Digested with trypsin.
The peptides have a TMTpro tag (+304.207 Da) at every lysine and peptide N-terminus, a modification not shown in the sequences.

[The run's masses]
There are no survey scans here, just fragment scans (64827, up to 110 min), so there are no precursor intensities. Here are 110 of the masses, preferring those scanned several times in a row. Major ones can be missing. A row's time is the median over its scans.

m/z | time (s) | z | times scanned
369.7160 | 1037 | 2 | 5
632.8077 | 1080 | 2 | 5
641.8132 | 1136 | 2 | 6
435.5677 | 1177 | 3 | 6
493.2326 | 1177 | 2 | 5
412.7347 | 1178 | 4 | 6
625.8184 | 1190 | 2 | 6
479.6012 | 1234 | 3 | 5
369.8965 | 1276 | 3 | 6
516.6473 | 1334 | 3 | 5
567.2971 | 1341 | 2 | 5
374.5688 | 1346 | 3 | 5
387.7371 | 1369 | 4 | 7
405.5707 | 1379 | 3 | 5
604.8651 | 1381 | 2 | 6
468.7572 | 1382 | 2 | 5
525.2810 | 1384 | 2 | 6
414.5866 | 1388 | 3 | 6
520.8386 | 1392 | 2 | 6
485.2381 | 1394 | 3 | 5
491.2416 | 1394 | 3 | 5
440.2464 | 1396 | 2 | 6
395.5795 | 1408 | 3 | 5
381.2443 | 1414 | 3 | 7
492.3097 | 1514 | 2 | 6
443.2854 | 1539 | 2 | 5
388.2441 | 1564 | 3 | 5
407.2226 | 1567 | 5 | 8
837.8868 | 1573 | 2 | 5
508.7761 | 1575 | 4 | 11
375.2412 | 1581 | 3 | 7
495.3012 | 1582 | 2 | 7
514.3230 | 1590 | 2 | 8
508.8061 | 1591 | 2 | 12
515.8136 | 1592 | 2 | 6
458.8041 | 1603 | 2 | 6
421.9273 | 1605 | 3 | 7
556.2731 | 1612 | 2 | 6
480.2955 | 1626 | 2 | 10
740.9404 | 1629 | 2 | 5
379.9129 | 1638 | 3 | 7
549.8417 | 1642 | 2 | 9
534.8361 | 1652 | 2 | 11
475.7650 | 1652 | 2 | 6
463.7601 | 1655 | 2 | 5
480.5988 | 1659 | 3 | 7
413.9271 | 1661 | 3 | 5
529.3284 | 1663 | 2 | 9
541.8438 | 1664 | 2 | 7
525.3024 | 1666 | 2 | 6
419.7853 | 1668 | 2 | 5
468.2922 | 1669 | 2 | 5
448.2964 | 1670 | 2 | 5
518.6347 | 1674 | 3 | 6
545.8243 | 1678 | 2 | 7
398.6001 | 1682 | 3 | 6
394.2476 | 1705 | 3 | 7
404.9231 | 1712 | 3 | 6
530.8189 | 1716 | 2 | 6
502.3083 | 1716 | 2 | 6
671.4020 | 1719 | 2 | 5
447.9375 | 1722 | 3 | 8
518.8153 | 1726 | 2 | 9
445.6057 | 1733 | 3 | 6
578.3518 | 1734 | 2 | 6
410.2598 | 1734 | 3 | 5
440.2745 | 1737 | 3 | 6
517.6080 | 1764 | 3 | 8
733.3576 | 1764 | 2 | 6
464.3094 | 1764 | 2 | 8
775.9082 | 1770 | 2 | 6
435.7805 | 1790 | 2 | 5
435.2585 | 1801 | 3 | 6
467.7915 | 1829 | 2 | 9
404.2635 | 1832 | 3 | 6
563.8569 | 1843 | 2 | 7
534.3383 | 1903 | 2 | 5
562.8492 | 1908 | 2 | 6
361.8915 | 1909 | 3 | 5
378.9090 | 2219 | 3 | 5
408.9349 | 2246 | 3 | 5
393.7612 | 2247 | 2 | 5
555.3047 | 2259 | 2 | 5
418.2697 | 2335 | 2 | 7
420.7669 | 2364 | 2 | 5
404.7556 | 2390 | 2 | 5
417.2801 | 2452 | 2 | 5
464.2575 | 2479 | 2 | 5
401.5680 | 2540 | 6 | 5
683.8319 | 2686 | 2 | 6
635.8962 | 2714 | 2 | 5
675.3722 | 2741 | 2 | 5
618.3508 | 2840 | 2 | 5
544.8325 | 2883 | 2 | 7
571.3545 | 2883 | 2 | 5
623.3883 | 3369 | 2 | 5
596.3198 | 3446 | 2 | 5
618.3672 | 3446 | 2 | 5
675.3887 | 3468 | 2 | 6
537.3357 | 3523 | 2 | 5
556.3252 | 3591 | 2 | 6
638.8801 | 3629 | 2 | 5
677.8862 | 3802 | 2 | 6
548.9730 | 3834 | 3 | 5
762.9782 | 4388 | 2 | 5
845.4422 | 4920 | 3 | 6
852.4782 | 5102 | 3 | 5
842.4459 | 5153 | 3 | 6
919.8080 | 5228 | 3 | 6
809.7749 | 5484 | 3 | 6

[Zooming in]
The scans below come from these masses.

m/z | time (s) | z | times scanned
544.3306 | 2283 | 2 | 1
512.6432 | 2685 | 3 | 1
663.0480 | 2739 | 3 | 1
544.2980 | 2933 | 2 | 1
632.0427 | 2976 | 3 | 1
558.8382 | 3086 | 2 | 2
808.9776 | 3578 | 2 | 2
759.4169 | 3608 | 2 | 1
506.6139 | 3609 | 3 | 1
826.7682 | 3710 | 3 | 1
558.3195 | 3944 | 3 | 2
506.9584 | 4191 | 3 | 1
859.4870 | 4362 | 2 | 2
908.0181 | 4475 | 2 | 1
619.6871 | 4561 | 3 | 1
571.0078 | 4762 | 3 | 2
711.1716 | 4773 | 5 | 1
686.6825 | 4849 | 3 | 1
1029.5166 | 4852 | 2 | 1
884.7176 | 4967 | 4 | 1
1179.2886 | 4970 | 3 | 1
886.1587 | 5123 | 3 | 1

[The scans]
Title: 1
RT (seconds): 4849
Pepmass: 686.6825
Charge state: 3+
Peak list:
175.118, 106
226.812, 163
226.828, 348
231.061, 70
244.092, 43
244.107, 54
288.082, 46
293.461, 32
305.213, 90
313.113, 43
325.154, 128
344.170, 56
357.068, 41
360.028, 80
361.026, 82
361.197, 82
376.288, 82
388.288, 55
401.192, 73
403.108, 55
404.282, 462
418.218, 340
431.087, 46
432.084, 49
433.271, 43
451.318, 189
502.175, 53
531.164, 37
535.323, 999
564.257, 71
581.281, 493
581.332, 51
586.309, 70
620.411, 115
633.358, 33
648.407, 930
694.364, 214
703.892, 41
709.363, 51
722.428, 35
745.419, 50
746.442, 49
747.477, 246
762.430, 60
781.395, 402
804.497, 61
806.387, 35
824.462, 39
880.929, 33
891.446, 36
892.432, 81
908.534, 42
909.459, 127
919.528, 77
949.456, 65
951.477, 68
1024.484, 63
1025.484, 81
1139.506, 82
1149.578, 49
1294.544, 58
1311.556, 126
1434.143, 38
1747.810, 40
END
Suggested sequence: VMIVGDDDQSIYGWR (prob. 99%)
Annotated peaks:
| m/z | ion |
|---|---|
| 175.12 | y1 |
| 231.06 | int. DD |
| 244.09 | int. DQ |
| 244.11 | int. GW |
| 288.08 | int. GDD |
| 305.21 | whole tag |
| 344.17 | y2-NH3 |
| 361.20 | y2 |
| 376.29 | a1 |
| 401.19 | y3-NH3 |
| 403.11 | int. GDDD |
| 404.28 | b1 |
| 418.22 | y3 |
| 535.32 | b2 |
| 564.26 | y4-NH3 |
| 581.28 | y4 |
| 620.41 | a3 |
| 648.41 | b3 |
| 694.36 | y5 |
| 747.48 | b4 |
| 781.40 | y6 |
| 804.50 | b5 |
| 891.45 | y7-H2O |
| 892.43 | y7-NH3 |
| 909.46 | y7 |
| 919.53 | b6 |
| 1024.48 | y8 |
| 1025.48 | y8 iso1 |
| 1139.51 | y9 |
| 1149.58 | b8 |
| 1294.54 | y11-NH3 |
| 1311.56 | y11 |

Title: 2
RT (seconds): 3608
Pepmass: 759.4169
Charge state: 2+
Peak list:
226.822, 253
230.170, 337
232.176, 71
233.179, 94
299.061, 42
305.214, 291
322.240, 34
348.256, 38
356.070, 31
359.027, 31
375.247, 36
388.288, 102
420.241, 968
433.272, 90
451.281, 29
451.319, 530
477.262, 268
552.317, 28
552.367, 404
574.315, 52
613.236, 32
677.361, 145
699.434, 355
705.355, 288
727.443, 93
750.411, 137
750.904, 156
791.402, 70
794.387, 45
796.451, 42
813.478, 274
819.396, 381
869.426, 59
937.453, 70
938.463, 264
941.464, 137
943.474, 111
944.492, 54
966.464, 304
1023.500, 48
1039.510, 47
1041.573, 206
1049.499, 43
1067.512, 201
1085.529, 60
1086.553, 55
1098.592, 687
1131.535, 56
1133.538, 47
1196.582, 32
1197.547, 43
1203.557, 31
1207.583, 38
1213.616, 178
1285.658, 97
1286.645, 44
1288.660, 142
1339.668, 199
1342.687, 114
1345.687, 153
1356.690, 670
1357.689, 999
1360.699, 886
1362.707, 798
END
Suggested sequence: DGPMNFTK (prob. 99%)
Annotated peaks:
| m/z | ion |
|---|---|
| 305.21 | whole tag |
| 420.24 | b1 |
| 451.32 | y1 |
| 477.26 | b2 |
| 552.37 | y2 |
| 574.32 | b3 |
| 677.36 | a4 |
| 699.43 | y3 |
| 705.36 | b4 |
| 750.41 | precursor-H2O++ |
| 750.90 | precursor-NH3++ |
| 791.40 | a5 |
| 796.45 | y4-NH3 |
| 813.48 | y4 |
| 819.40 | b5 |
| 966.46 | b6 |
| 1041.57 | y6 |
| 1049.50 | b7-H2O |
| 1067.51 | b7 |
| 1098.59 | y7 |

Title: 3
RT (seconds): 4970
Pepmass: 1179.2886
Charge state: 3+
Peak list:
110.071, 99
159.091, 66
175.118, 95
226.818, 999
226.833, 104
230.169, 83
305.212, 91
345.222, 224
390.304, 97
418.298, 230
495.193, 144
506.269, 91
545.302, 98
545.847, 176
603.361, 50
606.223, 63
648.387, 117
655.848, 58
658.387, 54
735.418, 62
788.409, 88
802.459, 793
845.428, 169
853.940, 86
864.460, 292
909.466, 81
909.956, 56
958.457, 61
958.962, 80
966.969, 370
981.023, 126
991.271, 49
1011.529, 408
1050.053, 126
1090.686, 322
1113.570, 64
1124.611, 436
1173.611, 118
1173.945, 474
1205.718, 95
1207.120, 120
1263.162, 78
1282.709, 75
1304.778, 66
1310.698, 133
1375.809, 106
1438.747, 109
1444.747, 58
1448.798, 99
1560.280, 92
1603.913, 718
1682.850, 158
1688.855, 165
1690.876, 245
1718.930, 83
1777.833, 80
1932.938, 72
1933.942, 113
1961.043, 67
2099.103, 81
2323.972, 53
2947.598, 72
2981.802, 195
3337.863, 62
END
Suggested sequence: ITESEFLWQHNQDPMAVDKLAEGIR (prob. 99%)
Annotated peaks:
| m/z | ion |
|---|---|
| 110.07 | imm(H) |
| 159.09 | imm(W) |
| 175.12 | y1 |
| 305.21 | whole tag |
| 345.22 | y3 |
| 390.30 | a1 |
| 418.30 | b1 |
| 495.19 | int. HNQD |
| 545.30 | y5 |
| 545.85 | y7++ |
| 603.36 | y8++ |
| 648.39 | b3 |
| 658.39 | y6 |
| 735.42 | b4 |
| 788.41 | b10++ |
| 802.46 | y12++ |
| 845.43 | b11++ |
| 864.46 | b5 |
| 909.47 | b12++ |
| 958.46 | b13-NH3++ |
| 958.96 | b13-NH3++ iso1 |
| 966.97 | b13++ |
| 981.02 | y15++ |
| 1011.53 | b6 |
| 1090.69 | y7 |
| 1113.57 | y17++ |
| 1124.61 | b7 |
| 1173.61 | precursor-NH3+++ |
| 1173.95 | precursor-NH3+++ iso1 |
| 1205.72 | y8 |
| 1263.16 | y19++ |
| 1304.78 | y9 |
| 1310.70 | b8 |
| 1375.81 | y10 |
| 1438.75 | b9 |
| 1444.75 | y22++ |
| 1603.91 | y12 |
| 1718.93 | y13 |
| 1932.94 | b13 |
| 1933.94 | b13 iso1 |
| 1961.04 | y15 |

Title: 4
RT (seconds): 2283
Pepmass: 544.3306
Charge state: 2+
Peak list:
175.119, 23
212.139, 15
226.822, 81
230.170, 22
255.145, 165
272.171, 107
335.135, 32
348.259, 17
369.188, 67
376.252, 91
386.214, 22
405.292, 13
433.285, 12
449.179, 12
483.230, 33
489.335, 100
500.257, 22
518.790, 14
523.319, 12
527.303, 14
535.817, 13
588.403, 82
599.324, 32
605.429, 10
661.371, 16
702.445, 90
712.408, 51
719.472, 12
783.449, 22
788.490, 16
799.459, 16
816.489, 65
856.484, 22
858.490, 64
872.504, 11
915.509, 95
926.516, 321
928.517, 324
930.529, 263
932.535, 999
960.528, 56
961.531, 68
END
Suggested sequence: ALVNNPR (prob. 99%)
Annotated peaks:
| m/z | ion |
|---|---|
| 175.12 | y1 |
| 255.15 | y2-NH3 |
| 272.17 | y2 |
| 348.26 | a1 |
| 369.19 | y3-NH3 |
| 376.25 | b1 |
| 386.21 | y3 |
| 483.23 | y4-NH3 |
| 489.34 | b2 |
| 500.26 | y4 |
| 535.82 | precursor-NH3++ |
| 588.40 | b3 |
| 599.32 | y5 |
| 702.45 | b4 |
| 712.41 | y6 |
| 788.49 | a5 |
| 799.46 | b5-NH3 |
| 816.49 | b5 |

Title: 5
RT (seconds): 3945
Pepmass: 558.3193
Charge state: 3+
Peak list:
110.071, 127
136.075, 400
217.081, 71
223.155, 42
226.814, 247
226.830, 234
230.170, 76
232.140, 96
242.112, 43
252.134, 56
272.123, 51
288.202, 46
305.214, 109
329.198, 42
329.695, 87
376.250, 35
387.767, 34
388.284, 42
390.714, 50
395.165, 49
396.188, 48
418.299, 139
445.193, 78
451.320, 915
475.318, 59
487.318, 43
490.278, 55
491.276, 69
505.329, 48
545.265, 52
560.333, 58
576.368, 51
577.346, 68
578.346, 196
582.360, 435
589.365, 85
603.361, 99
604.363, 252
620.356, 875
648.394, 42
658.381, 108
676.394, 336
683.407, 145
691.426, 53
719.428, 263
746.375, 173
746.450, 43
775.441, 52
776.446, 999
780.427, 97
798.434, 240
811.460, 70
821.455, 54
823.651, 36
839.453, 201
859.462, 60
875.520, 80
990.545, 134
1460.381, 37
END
Suggested sequence: LSDVGVDTMK (prob. 99%)
Annotated peaks:
| m/z | ion |
|---|---|
| 217.08 | int. DT |
| 272.12 | int. DVG |
| 305.21 | whole tag |
| 390.71 | y4-H2O++ |
| 418.30 | b1 |
| 451.32 | y1 |
| 487.32 | b2-H2O |
| 505.33 | b2 |
| 582.36 | y2 |
| 620.36 | b3 |
| 683.41 | y3 |
| 691.43 | a4 |
| 719.43 | b4 |
| 776.45 | b5 |
| 780.43 | y4-H2O |
| 798.43 | y4 |
| 875.52 | b6 |
| 990.55 | b7 |

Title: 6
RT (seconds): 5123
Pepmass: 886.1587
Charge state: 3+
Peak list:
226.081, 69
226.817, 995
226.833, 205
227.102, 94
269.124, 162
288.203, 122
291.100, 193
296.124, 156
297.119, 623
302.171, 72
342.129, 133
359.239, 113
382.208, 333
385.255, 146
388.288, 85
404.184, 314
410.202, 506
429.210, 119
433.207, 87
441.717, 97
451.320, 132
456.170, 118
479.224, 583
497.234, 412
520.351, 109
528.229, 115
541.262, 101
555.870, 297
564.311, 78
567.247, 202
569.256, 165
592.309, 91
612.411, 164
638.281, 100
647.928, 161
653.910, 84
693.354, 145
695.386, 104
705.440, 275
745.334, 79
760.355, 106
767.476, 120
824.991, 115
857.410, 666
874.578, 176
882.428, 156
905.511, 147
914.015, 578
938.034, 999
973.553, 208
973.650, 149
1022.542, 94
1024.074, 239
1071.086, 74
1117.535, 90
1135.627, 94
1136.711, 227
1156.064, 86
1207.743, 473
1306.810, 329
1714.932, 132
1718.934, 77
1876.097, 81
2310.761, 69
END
Suggested sequence: no reliable match

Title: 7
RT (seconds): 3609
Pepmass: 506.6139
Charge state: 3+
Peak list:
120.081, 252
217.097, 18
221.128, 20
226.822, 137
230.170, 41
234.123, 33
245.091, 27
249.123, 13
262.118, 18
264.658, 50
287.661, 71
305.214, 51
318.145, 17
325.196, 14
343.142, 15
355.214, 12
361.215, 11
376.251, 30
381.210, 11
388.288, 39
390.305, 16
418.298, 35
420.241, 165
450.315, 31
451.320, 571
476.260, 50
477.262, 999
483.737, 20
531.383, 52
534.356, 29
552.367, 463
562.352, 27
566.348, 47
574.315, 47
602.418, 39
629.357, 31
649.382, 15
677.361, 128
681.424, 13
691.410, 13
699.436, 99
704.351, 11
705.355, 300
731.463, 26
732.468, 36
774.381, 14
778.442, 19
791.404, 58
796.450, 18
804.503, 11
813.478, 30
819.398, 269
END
Same neutral mass as scan 2, in a different charge state and at about the same time. The peaks in common include scan 2's b2, b3, b4, b5, y1, y2, y3 and y4.
Suggested sequence: DGPMNFTK (prob. 99%)
Annotated peaks:
| m/z | ion |
|---|---|
| 120.08 | imm(F) |
| 221.13 | int. FT-CO |
| 234.12 | int. NF-CO |
| 249.12 | int. FT |
| 262.12 | int. NF |
| 305.21 | whole tag |
| 343.14 | int. PMN |
| 420.24 | b1 |
| 451.32 | y1 |
| 477.26 | b2 |
| 534.36 | y2-H2O |
| 552.37 | y2 |
| 574.32 | b3 |
| 677.36 | a4 |
| 681.42 | y3-H2O |
| 699.44 | y3 |
| 705.36 | b4 |
| 791.40 | a5 |
| 796.45 | y4-NH3 |
| 813.48 | y4 |
| 819.40 | b5 |

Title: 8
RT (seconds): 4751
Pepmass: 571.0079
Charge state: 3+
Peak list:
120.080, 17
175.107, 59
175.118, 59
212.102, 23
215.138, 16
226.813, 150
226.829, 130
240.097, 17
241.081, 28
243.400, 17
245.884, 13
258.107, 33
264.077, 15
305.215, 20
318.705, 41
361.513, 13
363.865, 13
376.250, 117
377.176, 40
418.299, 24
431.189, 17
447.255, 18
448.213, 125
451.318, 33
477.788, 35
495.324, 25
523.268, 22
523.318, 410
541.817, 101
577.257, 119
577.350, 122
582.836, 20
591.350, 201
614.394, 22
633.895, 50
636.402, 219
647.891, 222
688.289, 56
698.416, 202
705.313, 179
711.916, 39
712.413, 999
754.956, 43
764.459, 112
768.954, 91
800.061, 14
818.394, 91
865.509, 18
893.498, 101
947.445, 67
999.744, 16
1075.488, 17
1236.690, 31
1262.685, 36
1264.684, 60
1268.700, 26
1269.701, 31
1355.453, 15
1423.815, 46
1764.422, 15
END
Suggested sequence: IGRPPEQVLEIVG (prob. 99%)
Annotated peaks:
| m/z | ion |
|---|---|
| 175.11 | y2 |
| 305.22 | whole tag |
| 418.30 | b1 |
| 477.79 | b6++ |
| 541.82 | b7++ |
| 582.84 | b8-NH3++ |
| 591.35 | b8++ |
| 614.39 | b3-NH3 |
| 647.89 | b9++ |
| 712.41 | b10++ |
| 768.95 | b11++ |
| 1236.69 | y11 |
| 1423.82 | b10 |
Likely interfering peptide: AFLQELQEASDR [z=3] - y1 175.12, y3 377.18, y4 448.21, b2 523.32, y5 577.26, b3 636.40, y6 705.31, b4 764.46, y7 818.39, b5 893.50, y8 947.45

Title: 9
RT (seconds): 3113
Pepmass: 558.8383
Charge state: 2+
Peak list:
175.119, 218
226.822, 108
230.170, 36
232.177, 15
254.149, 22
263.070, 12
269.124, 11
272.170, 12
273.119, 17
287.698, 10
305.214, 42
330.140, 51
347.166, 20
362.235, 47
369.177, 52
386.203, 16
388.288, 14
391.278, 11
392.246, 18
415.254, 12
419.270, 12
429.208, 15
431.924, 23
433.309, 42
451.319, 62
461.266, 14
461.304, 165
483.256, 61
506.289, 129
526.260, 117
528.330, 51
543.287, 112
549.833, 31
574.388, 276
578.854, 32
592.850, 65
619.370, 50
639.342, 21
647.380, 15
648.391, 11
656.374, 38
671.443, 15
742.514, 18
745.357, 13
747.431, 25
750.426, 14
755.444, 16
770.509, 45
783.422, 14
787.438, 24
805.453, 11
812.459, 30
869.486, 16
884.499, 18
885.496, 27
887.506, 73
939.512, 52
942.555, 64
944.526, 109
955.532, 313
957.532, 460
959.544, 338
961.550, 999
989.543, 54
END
Suggested sequence: GVLPVGDR (prob. 99%)
Annotated peaks:
| m/z | ion |
|---|---|
| 175.12 | y1 |
| 254.15 | int. PVG |
| 273.12 | y2-NH3 |
| 305.21 | whole tag |
| 330.14 | y3-NH3 |
| 347.17 | y3 |
| 362.24 | b1 |
| 369.18 | int. PVGD |
| 429.21 | y4-NH3 |
| 433.31 | a2 |
| 461.30 | b2 |
| 526.26 | y5-NH3 |
| 543.29 | y5 |
| 549.83 | precursor-H2O++ |
| 574.39 | b3 |
| 639.34 | y6-NH3 |
| 656.37 | y6 |
| 671.44 | b4 |
| 742.51 | a5 |
| 755.44 | y7 |
| 770.51 | b5 |
| 942.56 | b7 |

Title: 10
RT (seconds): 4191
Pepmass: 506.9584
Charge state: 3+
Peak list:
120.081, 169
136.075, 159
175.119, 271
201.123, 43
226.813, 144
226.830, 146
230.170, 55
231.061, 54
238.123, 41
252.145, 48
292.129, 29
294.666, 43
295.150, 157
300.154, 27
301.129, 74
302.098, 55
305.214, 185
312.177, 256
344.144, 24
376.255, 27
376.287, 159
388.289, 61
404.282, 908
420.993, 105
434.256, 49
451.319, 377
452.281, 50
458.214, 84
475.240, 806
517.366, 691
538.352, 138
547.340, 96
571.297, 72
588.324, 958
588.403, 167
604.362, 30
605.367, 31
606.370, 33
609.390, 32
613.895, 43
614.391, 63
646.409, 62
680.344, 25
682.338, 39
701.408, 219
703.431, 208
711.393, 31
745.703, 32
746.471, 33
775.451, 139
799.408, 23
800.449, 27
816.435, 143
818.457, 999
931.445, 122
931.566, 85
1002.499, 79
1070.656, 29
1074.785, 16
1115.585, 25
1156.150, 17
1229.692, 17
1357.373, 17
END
Suggested sequence: VLADDILYHR (prob. 99%)
Annotated peaks:
| m/z | ion |
|---|---|
| 136.08 | imm(Y) |
| 175.12 | y1 |
| 231.06 | int. DD |
| 238.12 | y3++ |
| 294.67 | y4++ |
| 295.15 | y2-NH3 |
| 300.15 | int. LAD |
| 301.13 | int. YH |
| 302.10 | int. ADD |
| 305.21 | whole tag |
| 312.18 | y2 |
| 344.14 | int. DDI |
| 376.29 | a1 |
| 404.28 | b1 |
| 458.21 | y3-NH3 |
| 475.24 | y3 |
| 517.37 | b2 |
| 571.30 | y4-NH3 |
| 588.32 | y4 |
| 588.40 | b3 |
| 701.41 | y5 |
| 703.43 | b4 |
| 799.41 | y6-NH3 |
| 800.45 | b5-H2O |
| 816.44 | y6 |
| 818.46 | b5 |
| 1002.50 | y8 |
| 1115.59 | y9 |

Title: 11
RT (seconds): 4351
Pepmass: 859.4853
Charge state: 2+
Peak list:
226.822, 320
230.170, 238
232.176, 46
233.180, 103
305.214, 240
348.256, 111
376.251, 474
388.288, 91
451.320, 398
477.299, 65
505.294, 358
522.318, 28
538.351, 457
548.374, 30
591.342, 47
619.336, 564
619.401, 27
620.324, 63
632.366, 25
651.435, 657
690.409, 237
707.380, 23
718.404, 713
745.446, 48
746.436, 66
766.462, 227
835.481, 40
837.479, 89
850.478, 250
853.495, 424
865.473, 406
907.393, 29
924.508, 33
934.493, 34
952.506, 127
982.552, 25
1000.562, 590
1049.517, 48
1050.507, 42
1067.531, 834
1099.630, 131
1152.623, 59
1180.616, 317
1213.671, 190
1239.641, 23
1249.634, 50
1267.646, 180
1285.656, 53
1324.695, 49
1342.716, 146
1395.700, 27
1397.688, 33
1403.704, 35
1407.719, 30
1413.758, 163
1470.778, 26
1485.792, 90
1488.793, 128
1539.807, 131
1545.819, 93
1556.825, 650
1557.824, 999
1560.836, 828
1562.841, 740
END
Suggested sequence: AENVFSDLSK (prob. 99%)
Annotated peaks:
| m/z | ion |
|---|---|
| 305.21 | whole tag |
| 348.26 | a1 |
| 376.25 | b1 |
| 451.32 | y1 |
| 477.30 | a2 |
| 505.29 | b2 |
| 538.35 | y2 |
| 591.34 | a3 |
| 619.34 | b3 |
| 651.44 | y3 |
| 690.41 | a4 |
| 718.40 | b4 |
| 766.46 | y4 |
| 835.48 | y5-H2O |
| 837.48 | a5 |
| 850.48 | precursor-H2O++ |
| 853.50 | y5 |
| 865.47 | b5 |
| 924.51 | a6 |
| 934.49 | b6-H2O |
| 952.51 | b6 |
| 982.55 | y6-H2O |
| 1000.56 | y6 |
| 1049.52 | b7-H2O |
| 1050.51 | b7-NH3 |
| 1067.53 | b7 |
| 1099.63 | y7 |
| 1152.62 | a8 |
| 1180.62 | b8 |
| 1213.67 | y8 |
| 1249.63 | b9-H2O |
| 1267.65 | b9 |
| 1324.70 | y9-H2O |
| 1342.72 | y9 |

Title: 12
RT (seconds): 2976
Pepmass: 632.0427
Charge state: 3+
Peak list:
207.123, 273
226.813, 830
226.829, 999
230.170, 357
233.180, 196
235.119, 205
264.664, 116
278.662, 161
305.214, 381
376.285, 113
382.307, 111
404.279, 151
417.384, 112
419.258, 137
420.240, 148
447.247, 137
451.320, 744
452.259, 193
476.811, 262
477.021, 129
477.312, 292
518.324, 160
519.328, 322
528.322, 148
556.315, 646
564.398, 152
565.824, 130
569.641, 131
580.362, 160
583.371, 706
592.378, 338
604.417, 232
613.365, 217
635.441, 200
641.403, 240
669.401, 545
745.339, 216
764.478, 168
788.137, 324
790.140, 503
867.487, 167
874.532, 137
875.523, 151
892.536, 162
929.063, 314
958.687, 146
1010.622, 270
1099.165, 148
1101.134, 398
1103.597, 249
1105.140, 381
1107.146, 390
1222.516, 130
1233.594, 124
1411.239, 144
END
Suggested sequence: NHLPHVQEALK (prob. 99%)
Annotated peaks:
| m/z | ion |
|---|---|
| 278.66 | b2++ |
| 305.21 | whole tag |
| 419.26 | b1 |
| 451.32 | y1 |
| 452.26 | b5++ |
| 528.32 | a2 |
| 556.32 | b2 |
| 564.40 | y2 |
| 565.82 | b7++ |
| 613.37 | y8++ |
| 635.44 | y3 |
| 641.40 | a3 |
| 669.40 | b3 |
| 764.48 | y4 |
| 874.53 | y5-H2O |
| 875.52 | y5-NH3 |
| 892.54 | y5 |

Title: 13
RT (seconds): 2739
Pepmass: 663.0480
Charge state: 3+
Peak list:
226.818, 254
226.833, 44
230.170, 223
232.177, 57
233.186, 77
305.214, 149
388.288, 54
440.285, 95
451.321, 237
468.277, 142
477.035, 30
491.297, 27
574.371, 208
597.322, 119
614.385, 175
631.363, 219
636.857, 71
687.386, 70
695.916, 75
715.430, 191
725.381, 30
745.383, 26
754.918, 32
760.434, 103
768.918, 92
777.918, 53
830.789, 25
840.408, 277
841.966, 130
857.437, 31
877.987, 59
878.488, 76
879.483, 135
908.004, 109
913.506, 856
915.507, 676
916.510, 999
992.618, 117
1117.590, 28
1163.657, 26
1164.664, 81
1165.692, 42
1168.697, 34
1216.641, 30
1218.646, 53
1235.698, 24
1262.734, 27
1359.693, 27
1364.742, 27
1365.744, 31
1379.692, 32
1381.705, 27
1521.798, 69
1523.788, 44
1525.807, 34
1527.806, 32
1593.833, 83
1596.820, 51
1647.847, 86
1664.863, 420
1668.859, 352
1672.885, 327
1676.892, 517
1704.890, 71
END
Suggested sequence: YEQDKTYK (prob. 99%)
Annotated peaks:
| m/z | ion |
|---|---|
| 305.21 | whole tag |
| 440.29 | a1 |
| 451.32 | y1 |
| 468.28 | b1 |
| 574.37 | y4++ |
| 597.32 | b2 |
| 614.39 | y2 |
| 636.86 | b5++ |
| 687.39 | b6++ |
| 695.92 | y6++ |
| 715.43 | y3 |
| 725.38 | b3 |
| 760.43 | y7++ |
| 768.92 | b7++ |
| 840.41 | b4 |

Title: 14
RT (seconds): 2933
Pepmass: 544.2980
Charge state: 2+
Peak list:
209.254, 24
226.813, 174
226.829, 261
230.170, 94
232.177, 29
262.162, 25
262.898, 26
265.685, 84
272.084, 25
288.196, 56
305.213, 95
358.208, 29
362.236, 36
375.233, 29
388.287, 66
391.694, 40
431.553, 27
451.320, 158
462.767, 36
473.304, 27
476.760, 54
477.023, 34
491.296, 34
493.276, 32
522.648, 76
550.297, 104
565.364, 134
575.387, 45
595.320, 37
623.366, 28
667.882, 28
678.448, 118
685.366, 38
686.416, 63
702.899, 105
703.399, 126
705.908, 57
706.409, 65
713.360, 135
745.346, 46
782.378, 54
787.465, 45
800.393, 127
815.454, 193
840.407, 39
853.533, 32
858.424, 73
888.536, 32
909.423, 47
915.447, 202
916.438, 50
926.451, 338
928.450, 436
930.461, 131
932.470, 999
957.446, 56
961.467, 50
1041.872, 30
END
Suggested sequence: GMGYSLR (prob. 90%)
Annotated peaks:
| m/z | ion |
|---|---|
| 305.21 | whole tag |
| 358.21 | y3-NH3 |
| 362.24 | b1 |
| 375.23 | y3 |
| 493.28 | b2 |
| 550.30 | b3 |
| 595.32 | y5 |
| 685.37 | a4 |
| 713.36 | b4 |
| 782.38 | b5-H2O |
| 800.39 | b5 |

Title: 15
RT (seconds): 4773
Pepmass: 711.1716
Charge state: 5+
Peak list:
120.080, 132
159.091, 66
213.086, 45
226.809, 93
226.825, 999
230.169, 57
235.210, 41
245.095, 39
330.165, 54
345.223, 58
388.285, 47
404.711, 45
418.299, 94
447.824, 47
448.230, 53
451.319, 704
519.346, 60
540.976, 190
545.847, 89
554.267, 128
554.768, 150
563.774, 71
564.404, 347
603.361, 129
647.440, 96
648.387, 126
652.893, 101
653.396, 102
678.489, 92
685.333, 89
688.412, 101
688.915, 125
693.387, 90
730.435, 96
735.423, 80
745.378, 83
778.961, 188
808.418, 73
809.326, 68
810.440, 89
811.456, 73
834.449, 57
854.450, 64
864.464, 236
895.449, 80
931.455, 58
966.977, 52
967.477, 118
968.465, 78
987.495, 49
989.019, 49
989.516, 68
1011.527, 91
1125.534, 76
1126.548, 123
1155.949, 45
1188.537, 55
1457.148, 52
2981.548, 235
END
Against scan 3, this peptide measures about 15.98 Da heavier. Shared peaks include scan 3's b3, b4, b5, b6, b13++, y3, y7++ and y8++. Moved by the same mass, divided by the ion's charge: that scan's y15++ to 989.02.
Suggested sequence: ITESEFLWQHNQDPM(+15.99)AVDKLAEGIR (prob. 99%)
Annotated peaks:
| m/z | ion |
|---|---|
| 120.08 | imm(F) |
| 159.09 | imm(W) |
| 345.22 | y3 |
| 418.30 | b1 |
| 519.35 | b2 |
| 545.85 | y7++ |
| 603.36 | y8++ |
| 648.39 | b3 |
| 652.89 | y9++ |
| 653.40 | y9++ iso1 |
| 688.41 | y10++ |
| 688.92 | y10++ iso1 |
| 735.42 | b4 |
| 864.46 | b5 |
| 966.98 | b13++ |
| 967.48 | b13++ iso1 |
| 989.02 | y15++ |
| 989.52 | y15++ iso1 |
| 1011.53 | b6 |

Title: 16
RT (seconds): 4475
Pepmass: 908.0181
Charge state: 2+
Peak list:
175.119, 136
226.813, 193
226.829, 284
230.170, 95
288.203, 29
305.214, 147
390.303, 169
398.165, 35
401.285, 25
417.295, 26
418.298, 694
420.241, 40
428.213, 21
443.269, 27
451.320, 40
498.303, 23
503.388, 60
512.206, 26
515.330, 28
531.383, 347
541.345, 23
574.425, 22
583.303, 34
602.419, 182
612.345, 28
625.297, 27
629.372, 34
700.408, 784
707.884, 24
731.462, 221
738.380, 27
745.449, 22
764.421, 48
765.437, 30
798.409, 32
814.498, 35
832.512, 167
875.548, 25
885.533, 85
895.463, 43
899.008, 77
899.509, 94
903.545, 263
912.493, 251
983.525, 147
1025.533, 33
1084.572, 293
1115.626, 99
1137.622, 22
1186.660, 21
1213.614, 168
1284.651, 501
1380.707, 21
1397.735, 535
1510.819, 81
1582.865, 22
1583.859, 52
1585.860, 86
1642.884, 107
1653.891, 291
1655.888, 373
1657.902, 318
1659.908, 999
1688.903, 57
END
Suggested sequence: LIAETAPDANNLLR (prob. 99%)
Annotated peaks:
| m/z | ion |
|---|---|
| 175.12 | y1 |
| 288.20 | y2 |
| 305.21 | whole tag |
| 390.30 | a1 |
| 398.17 | int. PDAN |
| 401.29 | y3 |
| 418.30 | b1 |
| 498.30 | y4-NH3 |
| 503.39 | a2 |
| 512.21 | int. PDANN |
| 515.33 | y4 |
| 531.38 | b2 |
| 574.43 | a3 |
| 602.42 | b3 |
| 612.35 | y5-NH3 |
| 625.30 | int. PDANNL |
| 629.37 | y5 |
| 700.41 | y6 |
| 731.46 | b4 |
| 798.41 | y7-NH3 |
| 814.50 | b5-H2O |
| 832.51 | b5 |
| 875.55 | a6 |
| 885.53 | b6-H2O |
| 895.46 | y8-NH3 |
| 899.01 | precursor-H2O++ |
| 899.51 | precursor-NH3++ |
| 903.55 | b6 |
| 912.49 | y8 |
| 983.53 | y9 |
| 1084.57 | y10 |
| 1115.63 | b8 |
| 1186.66 | b9 |
| 1213.61 | y11 |
| 1284.65 | y12 |
| 1380.71 | y13-NH3 |
| 1397.74 | y13 |

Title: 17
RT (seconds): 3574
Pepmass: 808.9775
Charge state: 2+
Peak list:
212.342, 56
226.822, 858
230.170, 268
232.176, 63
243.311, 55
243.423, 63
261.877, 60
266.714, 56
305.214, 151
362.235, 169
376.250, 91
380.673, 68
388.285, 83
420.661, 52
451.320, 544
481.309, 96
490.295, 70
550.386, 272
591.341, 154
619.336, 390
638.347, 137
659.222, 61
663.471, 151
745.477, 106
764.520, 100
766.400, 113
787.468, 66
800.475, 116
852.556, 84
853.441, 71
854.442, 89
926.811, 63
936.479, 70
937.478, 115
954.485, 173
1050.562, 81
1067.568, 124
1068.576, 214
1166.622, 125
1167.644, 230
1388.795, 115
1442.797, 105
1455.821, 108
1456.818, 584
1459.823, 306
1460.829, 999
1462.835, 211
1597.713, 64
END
Suggested sequence: GFEQSTIVK (prob. 99%)
Annotated peaks:
| m/z | ion |
|---|---|
| 305.21 | whole tag |
| 362.24 | b1 |
| 451.32 | y1 |
| 481.31 | a2 |
| 550.39 | y2 |
| 638.35 | b3 |
| 663.47 | y3 |
| 764.52 | y4 |
| 766.40 | b4 |
| 853.44 | b5 |
| 936.48 | b6-H2O |
| 954.49 | b6 |
| 1067.57 | b7 |

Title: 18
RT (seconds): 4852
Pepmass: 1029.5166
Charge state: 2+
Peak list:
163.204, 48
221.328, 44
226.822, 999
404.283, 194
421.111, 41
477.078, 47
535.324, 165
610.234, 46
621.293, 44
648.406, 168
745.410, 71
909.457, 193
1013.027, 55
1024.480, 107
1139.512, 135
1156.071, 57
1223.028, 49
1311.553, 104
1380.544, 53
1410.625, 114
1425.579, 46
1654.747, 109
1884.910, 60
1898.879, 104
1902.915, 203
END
The same neutral mass as scan 1, in a different charge state and at about the same time. The peaks in common include that scan's b1, b2, b3, y7, y8, y9 and y11.
Suggested sequence: VMIVGDDDQSIYGWR (prob. 99%)
Annotated peaks:
| m/z | ion |
|---|---|
| 404.28 | b1 |
| 535.32 | b2 |
| 648.41 | b3 |
| 909.46 | y7 |
| 1024.48 | y8 |
| 1139.51 | y9 |
| 1311.55 | y11 |
| 1410.63 | y12 |
| 1654.75 | y14 |

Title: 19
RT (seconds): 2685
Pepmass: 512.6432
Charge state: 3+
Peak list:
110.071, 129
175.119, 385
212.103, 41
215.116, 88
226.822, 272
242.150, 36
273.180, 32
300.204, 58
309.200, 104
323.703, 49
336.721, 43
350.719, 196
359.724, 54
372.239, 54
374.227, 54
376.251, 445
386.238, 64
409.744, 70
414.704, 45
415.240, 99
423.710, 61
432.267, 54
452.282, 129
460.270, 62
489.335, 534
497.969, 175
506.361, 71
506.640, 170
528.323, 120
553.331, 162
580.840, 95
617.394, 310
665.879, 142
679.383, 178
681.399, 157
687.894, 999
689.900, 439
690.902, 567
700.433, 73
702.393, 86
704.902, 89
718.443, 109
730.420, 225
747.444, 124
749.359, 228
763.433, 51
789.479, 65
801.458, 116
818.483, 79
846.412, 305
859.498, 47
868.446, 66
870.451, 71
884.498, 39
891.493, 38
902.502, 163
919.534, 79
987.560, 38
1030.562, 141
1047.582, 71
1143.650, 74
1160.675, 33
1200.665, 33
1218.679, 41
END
Suggested sequence: AIQTATTITRR (prob. 99%)
Annotated peaks:
| m/z | ion |
|---|---|
| 175.12 | y1 |
| 242.15 | int. IQ |
| 273.18 | y4++ |
| 323.70 | y5++ |
| 374.23 | y6++ |
| 376.25 | b1 |
| 409.74 | y7++ |
| 415.24 | y3-NH3 |
| 432.27 | y3 |
| 460.27 | y8++ |
| 489.34 | b2 |
| 506.64 | precursor-H2O+++ |
| 528.32 | y4-NH3 |
| 580.84 | y10++ |
| 617.39 | b3 |
| 700.43 | b4-H2O |
| 718.44 | b4 |
| 730.42 | y6-NH3 |
| 747.44 | y6 |
| 789.48 | b5 |
| 801.46 | y7-NH3 |
| 818.48 | y7 |
| 902.50 | y8-NH3 |
| 919.53 | y8 |
| 1030.56 | y9-NH3 |
| 1047.58 | y9 |
| 1143.65 | y10-NH3 |
| 1160.68 | y10 |

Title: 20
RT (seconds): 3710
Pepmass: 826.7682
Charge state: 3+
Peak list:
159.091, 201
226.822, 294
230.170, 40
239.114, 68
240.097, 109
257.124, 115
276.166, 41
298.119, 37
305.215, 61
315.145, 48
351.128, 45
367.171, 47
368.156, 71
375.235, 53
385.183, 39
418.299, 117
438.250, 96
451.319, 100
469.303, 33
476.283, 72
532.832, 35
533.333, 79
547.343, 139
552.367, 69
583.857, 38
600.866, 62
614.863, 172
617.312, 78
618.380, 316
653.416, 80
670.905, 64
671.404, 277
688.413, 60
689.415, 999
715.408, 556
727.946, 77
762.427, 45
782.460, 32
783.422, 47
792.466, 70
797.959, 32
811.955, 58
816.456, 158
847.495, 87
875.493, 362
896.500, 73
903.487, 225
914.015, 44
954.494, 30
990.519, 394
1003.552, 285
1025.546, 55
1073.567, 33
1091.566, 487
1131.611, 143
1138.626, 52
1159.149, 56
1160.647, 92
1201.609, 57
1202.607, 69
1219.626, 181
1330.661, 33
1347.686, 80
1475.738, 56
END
Suggested sequence: LEAAWQQQQTSSTPAATVTR (prob. 99%)
Annotated peaks:
| m/z | ion |
|---|---|
| 159.09 | imm(W) |
| 257.12 | int. QQ |
| 276.17 | y2 |
| 305.22 | whole tag |
| 315.15 | int. WQ |
| 375.24 | y3 |
| 385.18 | int. QQQ |
| 418.30 | b1 |
| 476.28 | y4 |
| 547.34 | b2 |
| 618.38 | b3 |
| 671.40 | b4-H2O |
| 689.42 | b4 |
| 715.41 | y7 |
| 816.46 | y8 |
| 847.50 | a5 |
| 875.49 | b5 |
| 903.49 | y9 |
| 990.52 | y10 |
| 1003.55 | b6 |
| 1073.57 | y11-H2O |
| 1091.57 | y11 |
| 1131.61 | b7 |
| 1201.61 | y12-H2O |
| 1202.61 | y12-NH3 |
| 1219.63 | y12 |
| 1330.66 | y13-NH3 |
| 1347.69 | y13 |
| 1475.74 | y14 |
Likely interfering peptide: KAEQYLLENETTK [z=3] - y1 451.32, y2 552.37, y3 653.42, y4 782.46, y5 896.50, y6 1025.55, y7 1138.63

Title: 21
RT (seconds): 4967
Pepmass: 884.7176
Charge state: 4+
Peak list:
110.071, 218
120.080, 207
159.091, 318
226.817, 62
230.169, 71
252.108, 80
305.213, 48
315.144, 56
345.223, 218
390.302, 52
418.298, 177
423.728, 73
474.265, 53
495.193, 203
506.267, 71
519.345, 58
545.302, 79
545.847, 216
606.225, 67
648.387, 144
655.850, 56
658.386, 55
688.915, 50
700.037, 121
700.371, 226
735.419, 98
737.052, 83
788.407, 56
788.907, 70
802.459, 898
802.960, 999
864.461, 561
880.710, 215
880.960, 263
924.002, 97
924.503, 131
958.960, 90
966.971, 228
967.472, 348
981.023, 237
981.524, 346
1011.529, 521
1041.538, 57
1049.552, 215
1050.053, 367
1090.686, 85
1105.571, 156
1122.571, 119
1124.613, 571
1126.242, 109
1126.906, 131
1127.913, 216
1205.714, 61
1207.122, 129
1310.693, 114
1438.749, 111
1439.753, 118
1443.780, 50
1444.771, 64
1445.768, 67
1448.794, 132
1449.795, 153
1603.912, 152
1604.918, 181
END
Same neutral mass as scan 3, in a different charge state and at about the same time. Recurring here: scan 3's y5, y6, y7, y7++, y8, y12, y12++ and y15++.
Suggested sequence: ITESEFLWQHNQDPMAVDKLAEGIR (prob. 99%)
Annotated peaks:
| m/z | ion |
|---|---|
| 110.07 | imm(H) |
| 120.08 | imm(F) |
| 159.09 | imm(W) |
| 252.11 | int. HN |
| 305.21 | whole tag |
| 315.14 | int. WQ |
| 345.22 | y3 |
| 390.30 | a1 |
| 418.30 | b1 |
| 474.27 | y4 |
| 495.19 | int. HNQD |
| 519.35 | b2 |
| 545.30 | y5 |
| 545.85 | y7++ |
| 648.39 | b3 |
| 658.39 | y6 |
| 700.04 | y16+++ |
| 700.37 | y16+++ iso1 |
| 735.42 | b4 |
| 788.41 | b10++ |
| 788.91 | b10++ iso1 |
| 802.46 | y12++ |
| 802.96 | y12++ iso1 |
| 864.46 | b5 |
| 924.00 | y14++ |
| 924.50 | y14++ iso1 |
| 966.97 | b13++ |
| 967.47 | b13++ iso1 |
| 981.02 | y15++ |
| 981.52 | y15++ iso1 |
| 1011.53 | b6 |
| 1049.55 | y16++ |
| 1050.05 | y16++ iso1 |
| 1090.69 | y7 |
| 1124.61 | b7 |
| 1205.71 | y8 |
| 1310.69 | b8 |
| 1438.75 | b9 |
| 1439.75 | b9 iso1 |
| 1603.91 | y12 |
| 1604.92 | y12 iso1 |

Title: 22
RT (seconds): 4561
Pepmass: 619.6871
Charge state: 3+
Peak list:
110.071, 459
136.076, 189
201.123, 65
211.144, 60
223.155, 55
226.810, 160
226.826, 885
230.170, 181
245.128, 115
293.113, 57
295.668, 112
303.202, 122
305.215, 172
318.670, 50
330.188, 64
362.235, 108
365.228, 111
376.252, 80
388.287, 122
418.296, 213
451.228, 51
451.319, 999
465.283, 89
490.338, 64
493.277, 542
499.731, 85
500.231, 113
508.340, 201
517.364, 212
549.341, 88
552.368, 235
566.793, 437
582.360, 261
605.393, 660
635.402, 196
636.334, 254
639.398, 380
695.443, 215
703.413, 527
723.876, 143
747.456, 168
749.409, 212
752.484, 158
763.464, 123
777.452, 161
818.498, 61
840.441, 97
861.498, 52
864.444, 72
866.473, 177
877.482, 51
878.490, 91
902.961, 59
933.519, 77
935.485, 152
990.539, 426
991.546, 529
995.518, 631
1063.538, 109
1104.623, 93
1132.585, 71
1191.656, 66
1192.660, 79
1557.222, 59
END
Suggested sequence: AMEIN(+0.98)AQVIMK (prob. 99%)
Annotated peaks:
| m/z | ion |
|---|---|
| 305.22 | whole tag |
| 376.25 | b1 |
| 451.32 | y1 |
| 582.36 | y2 |
| 636.33 | b3 |
| 695.44 | y3 |
| 864.44 | b5 |
| 935.49 | b6 |
| 1063.54 | b7 |

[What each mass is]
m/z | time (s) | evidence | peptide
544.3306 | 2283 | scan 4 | ALVNNPR
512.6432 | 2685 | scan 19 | AIQTATTITRR
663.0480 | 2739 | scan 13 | YEQDKTYK
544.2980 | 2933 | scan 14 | GMGYSLR
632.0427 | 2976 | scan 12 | NHLPHVQEALK
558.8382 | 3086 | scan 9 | GVLPVGDR
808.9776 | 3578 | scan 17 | GFEQSTIVK
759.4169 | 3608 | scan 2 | DGPMNFTK
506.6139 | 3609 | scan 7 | DGPMNFTK
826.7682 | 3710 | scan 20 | LEAAWQQQQTSSTPAATVTR
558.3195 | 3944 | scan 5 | LSDVGVDTMK
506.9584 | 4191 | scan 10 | VLADDILYHR
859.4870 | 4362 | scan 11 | AENVFSDLSK
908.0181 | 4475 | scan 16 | LIAETAPDANNLLR
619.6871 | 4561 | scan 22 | AMEIN(+0.98)AQVIMK
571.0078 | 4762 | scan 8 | IGRPPEQVLEIVG
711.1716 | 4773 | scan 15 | ITESEFLWQHNQDPM(+15.99)AVDKLAEGIR
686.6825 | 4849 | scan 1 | VMIVGDDDQSIYGWR
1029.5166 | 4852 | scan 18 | VMIVGDDDQSIYGWR
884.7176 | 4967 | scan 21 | ITESEFLWQHNQDPMAVDKLAEGIR
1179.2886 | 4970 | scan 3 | ITESEFLWQHNQDPMAVDKLAEGIR
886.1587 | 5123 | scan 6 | not assigned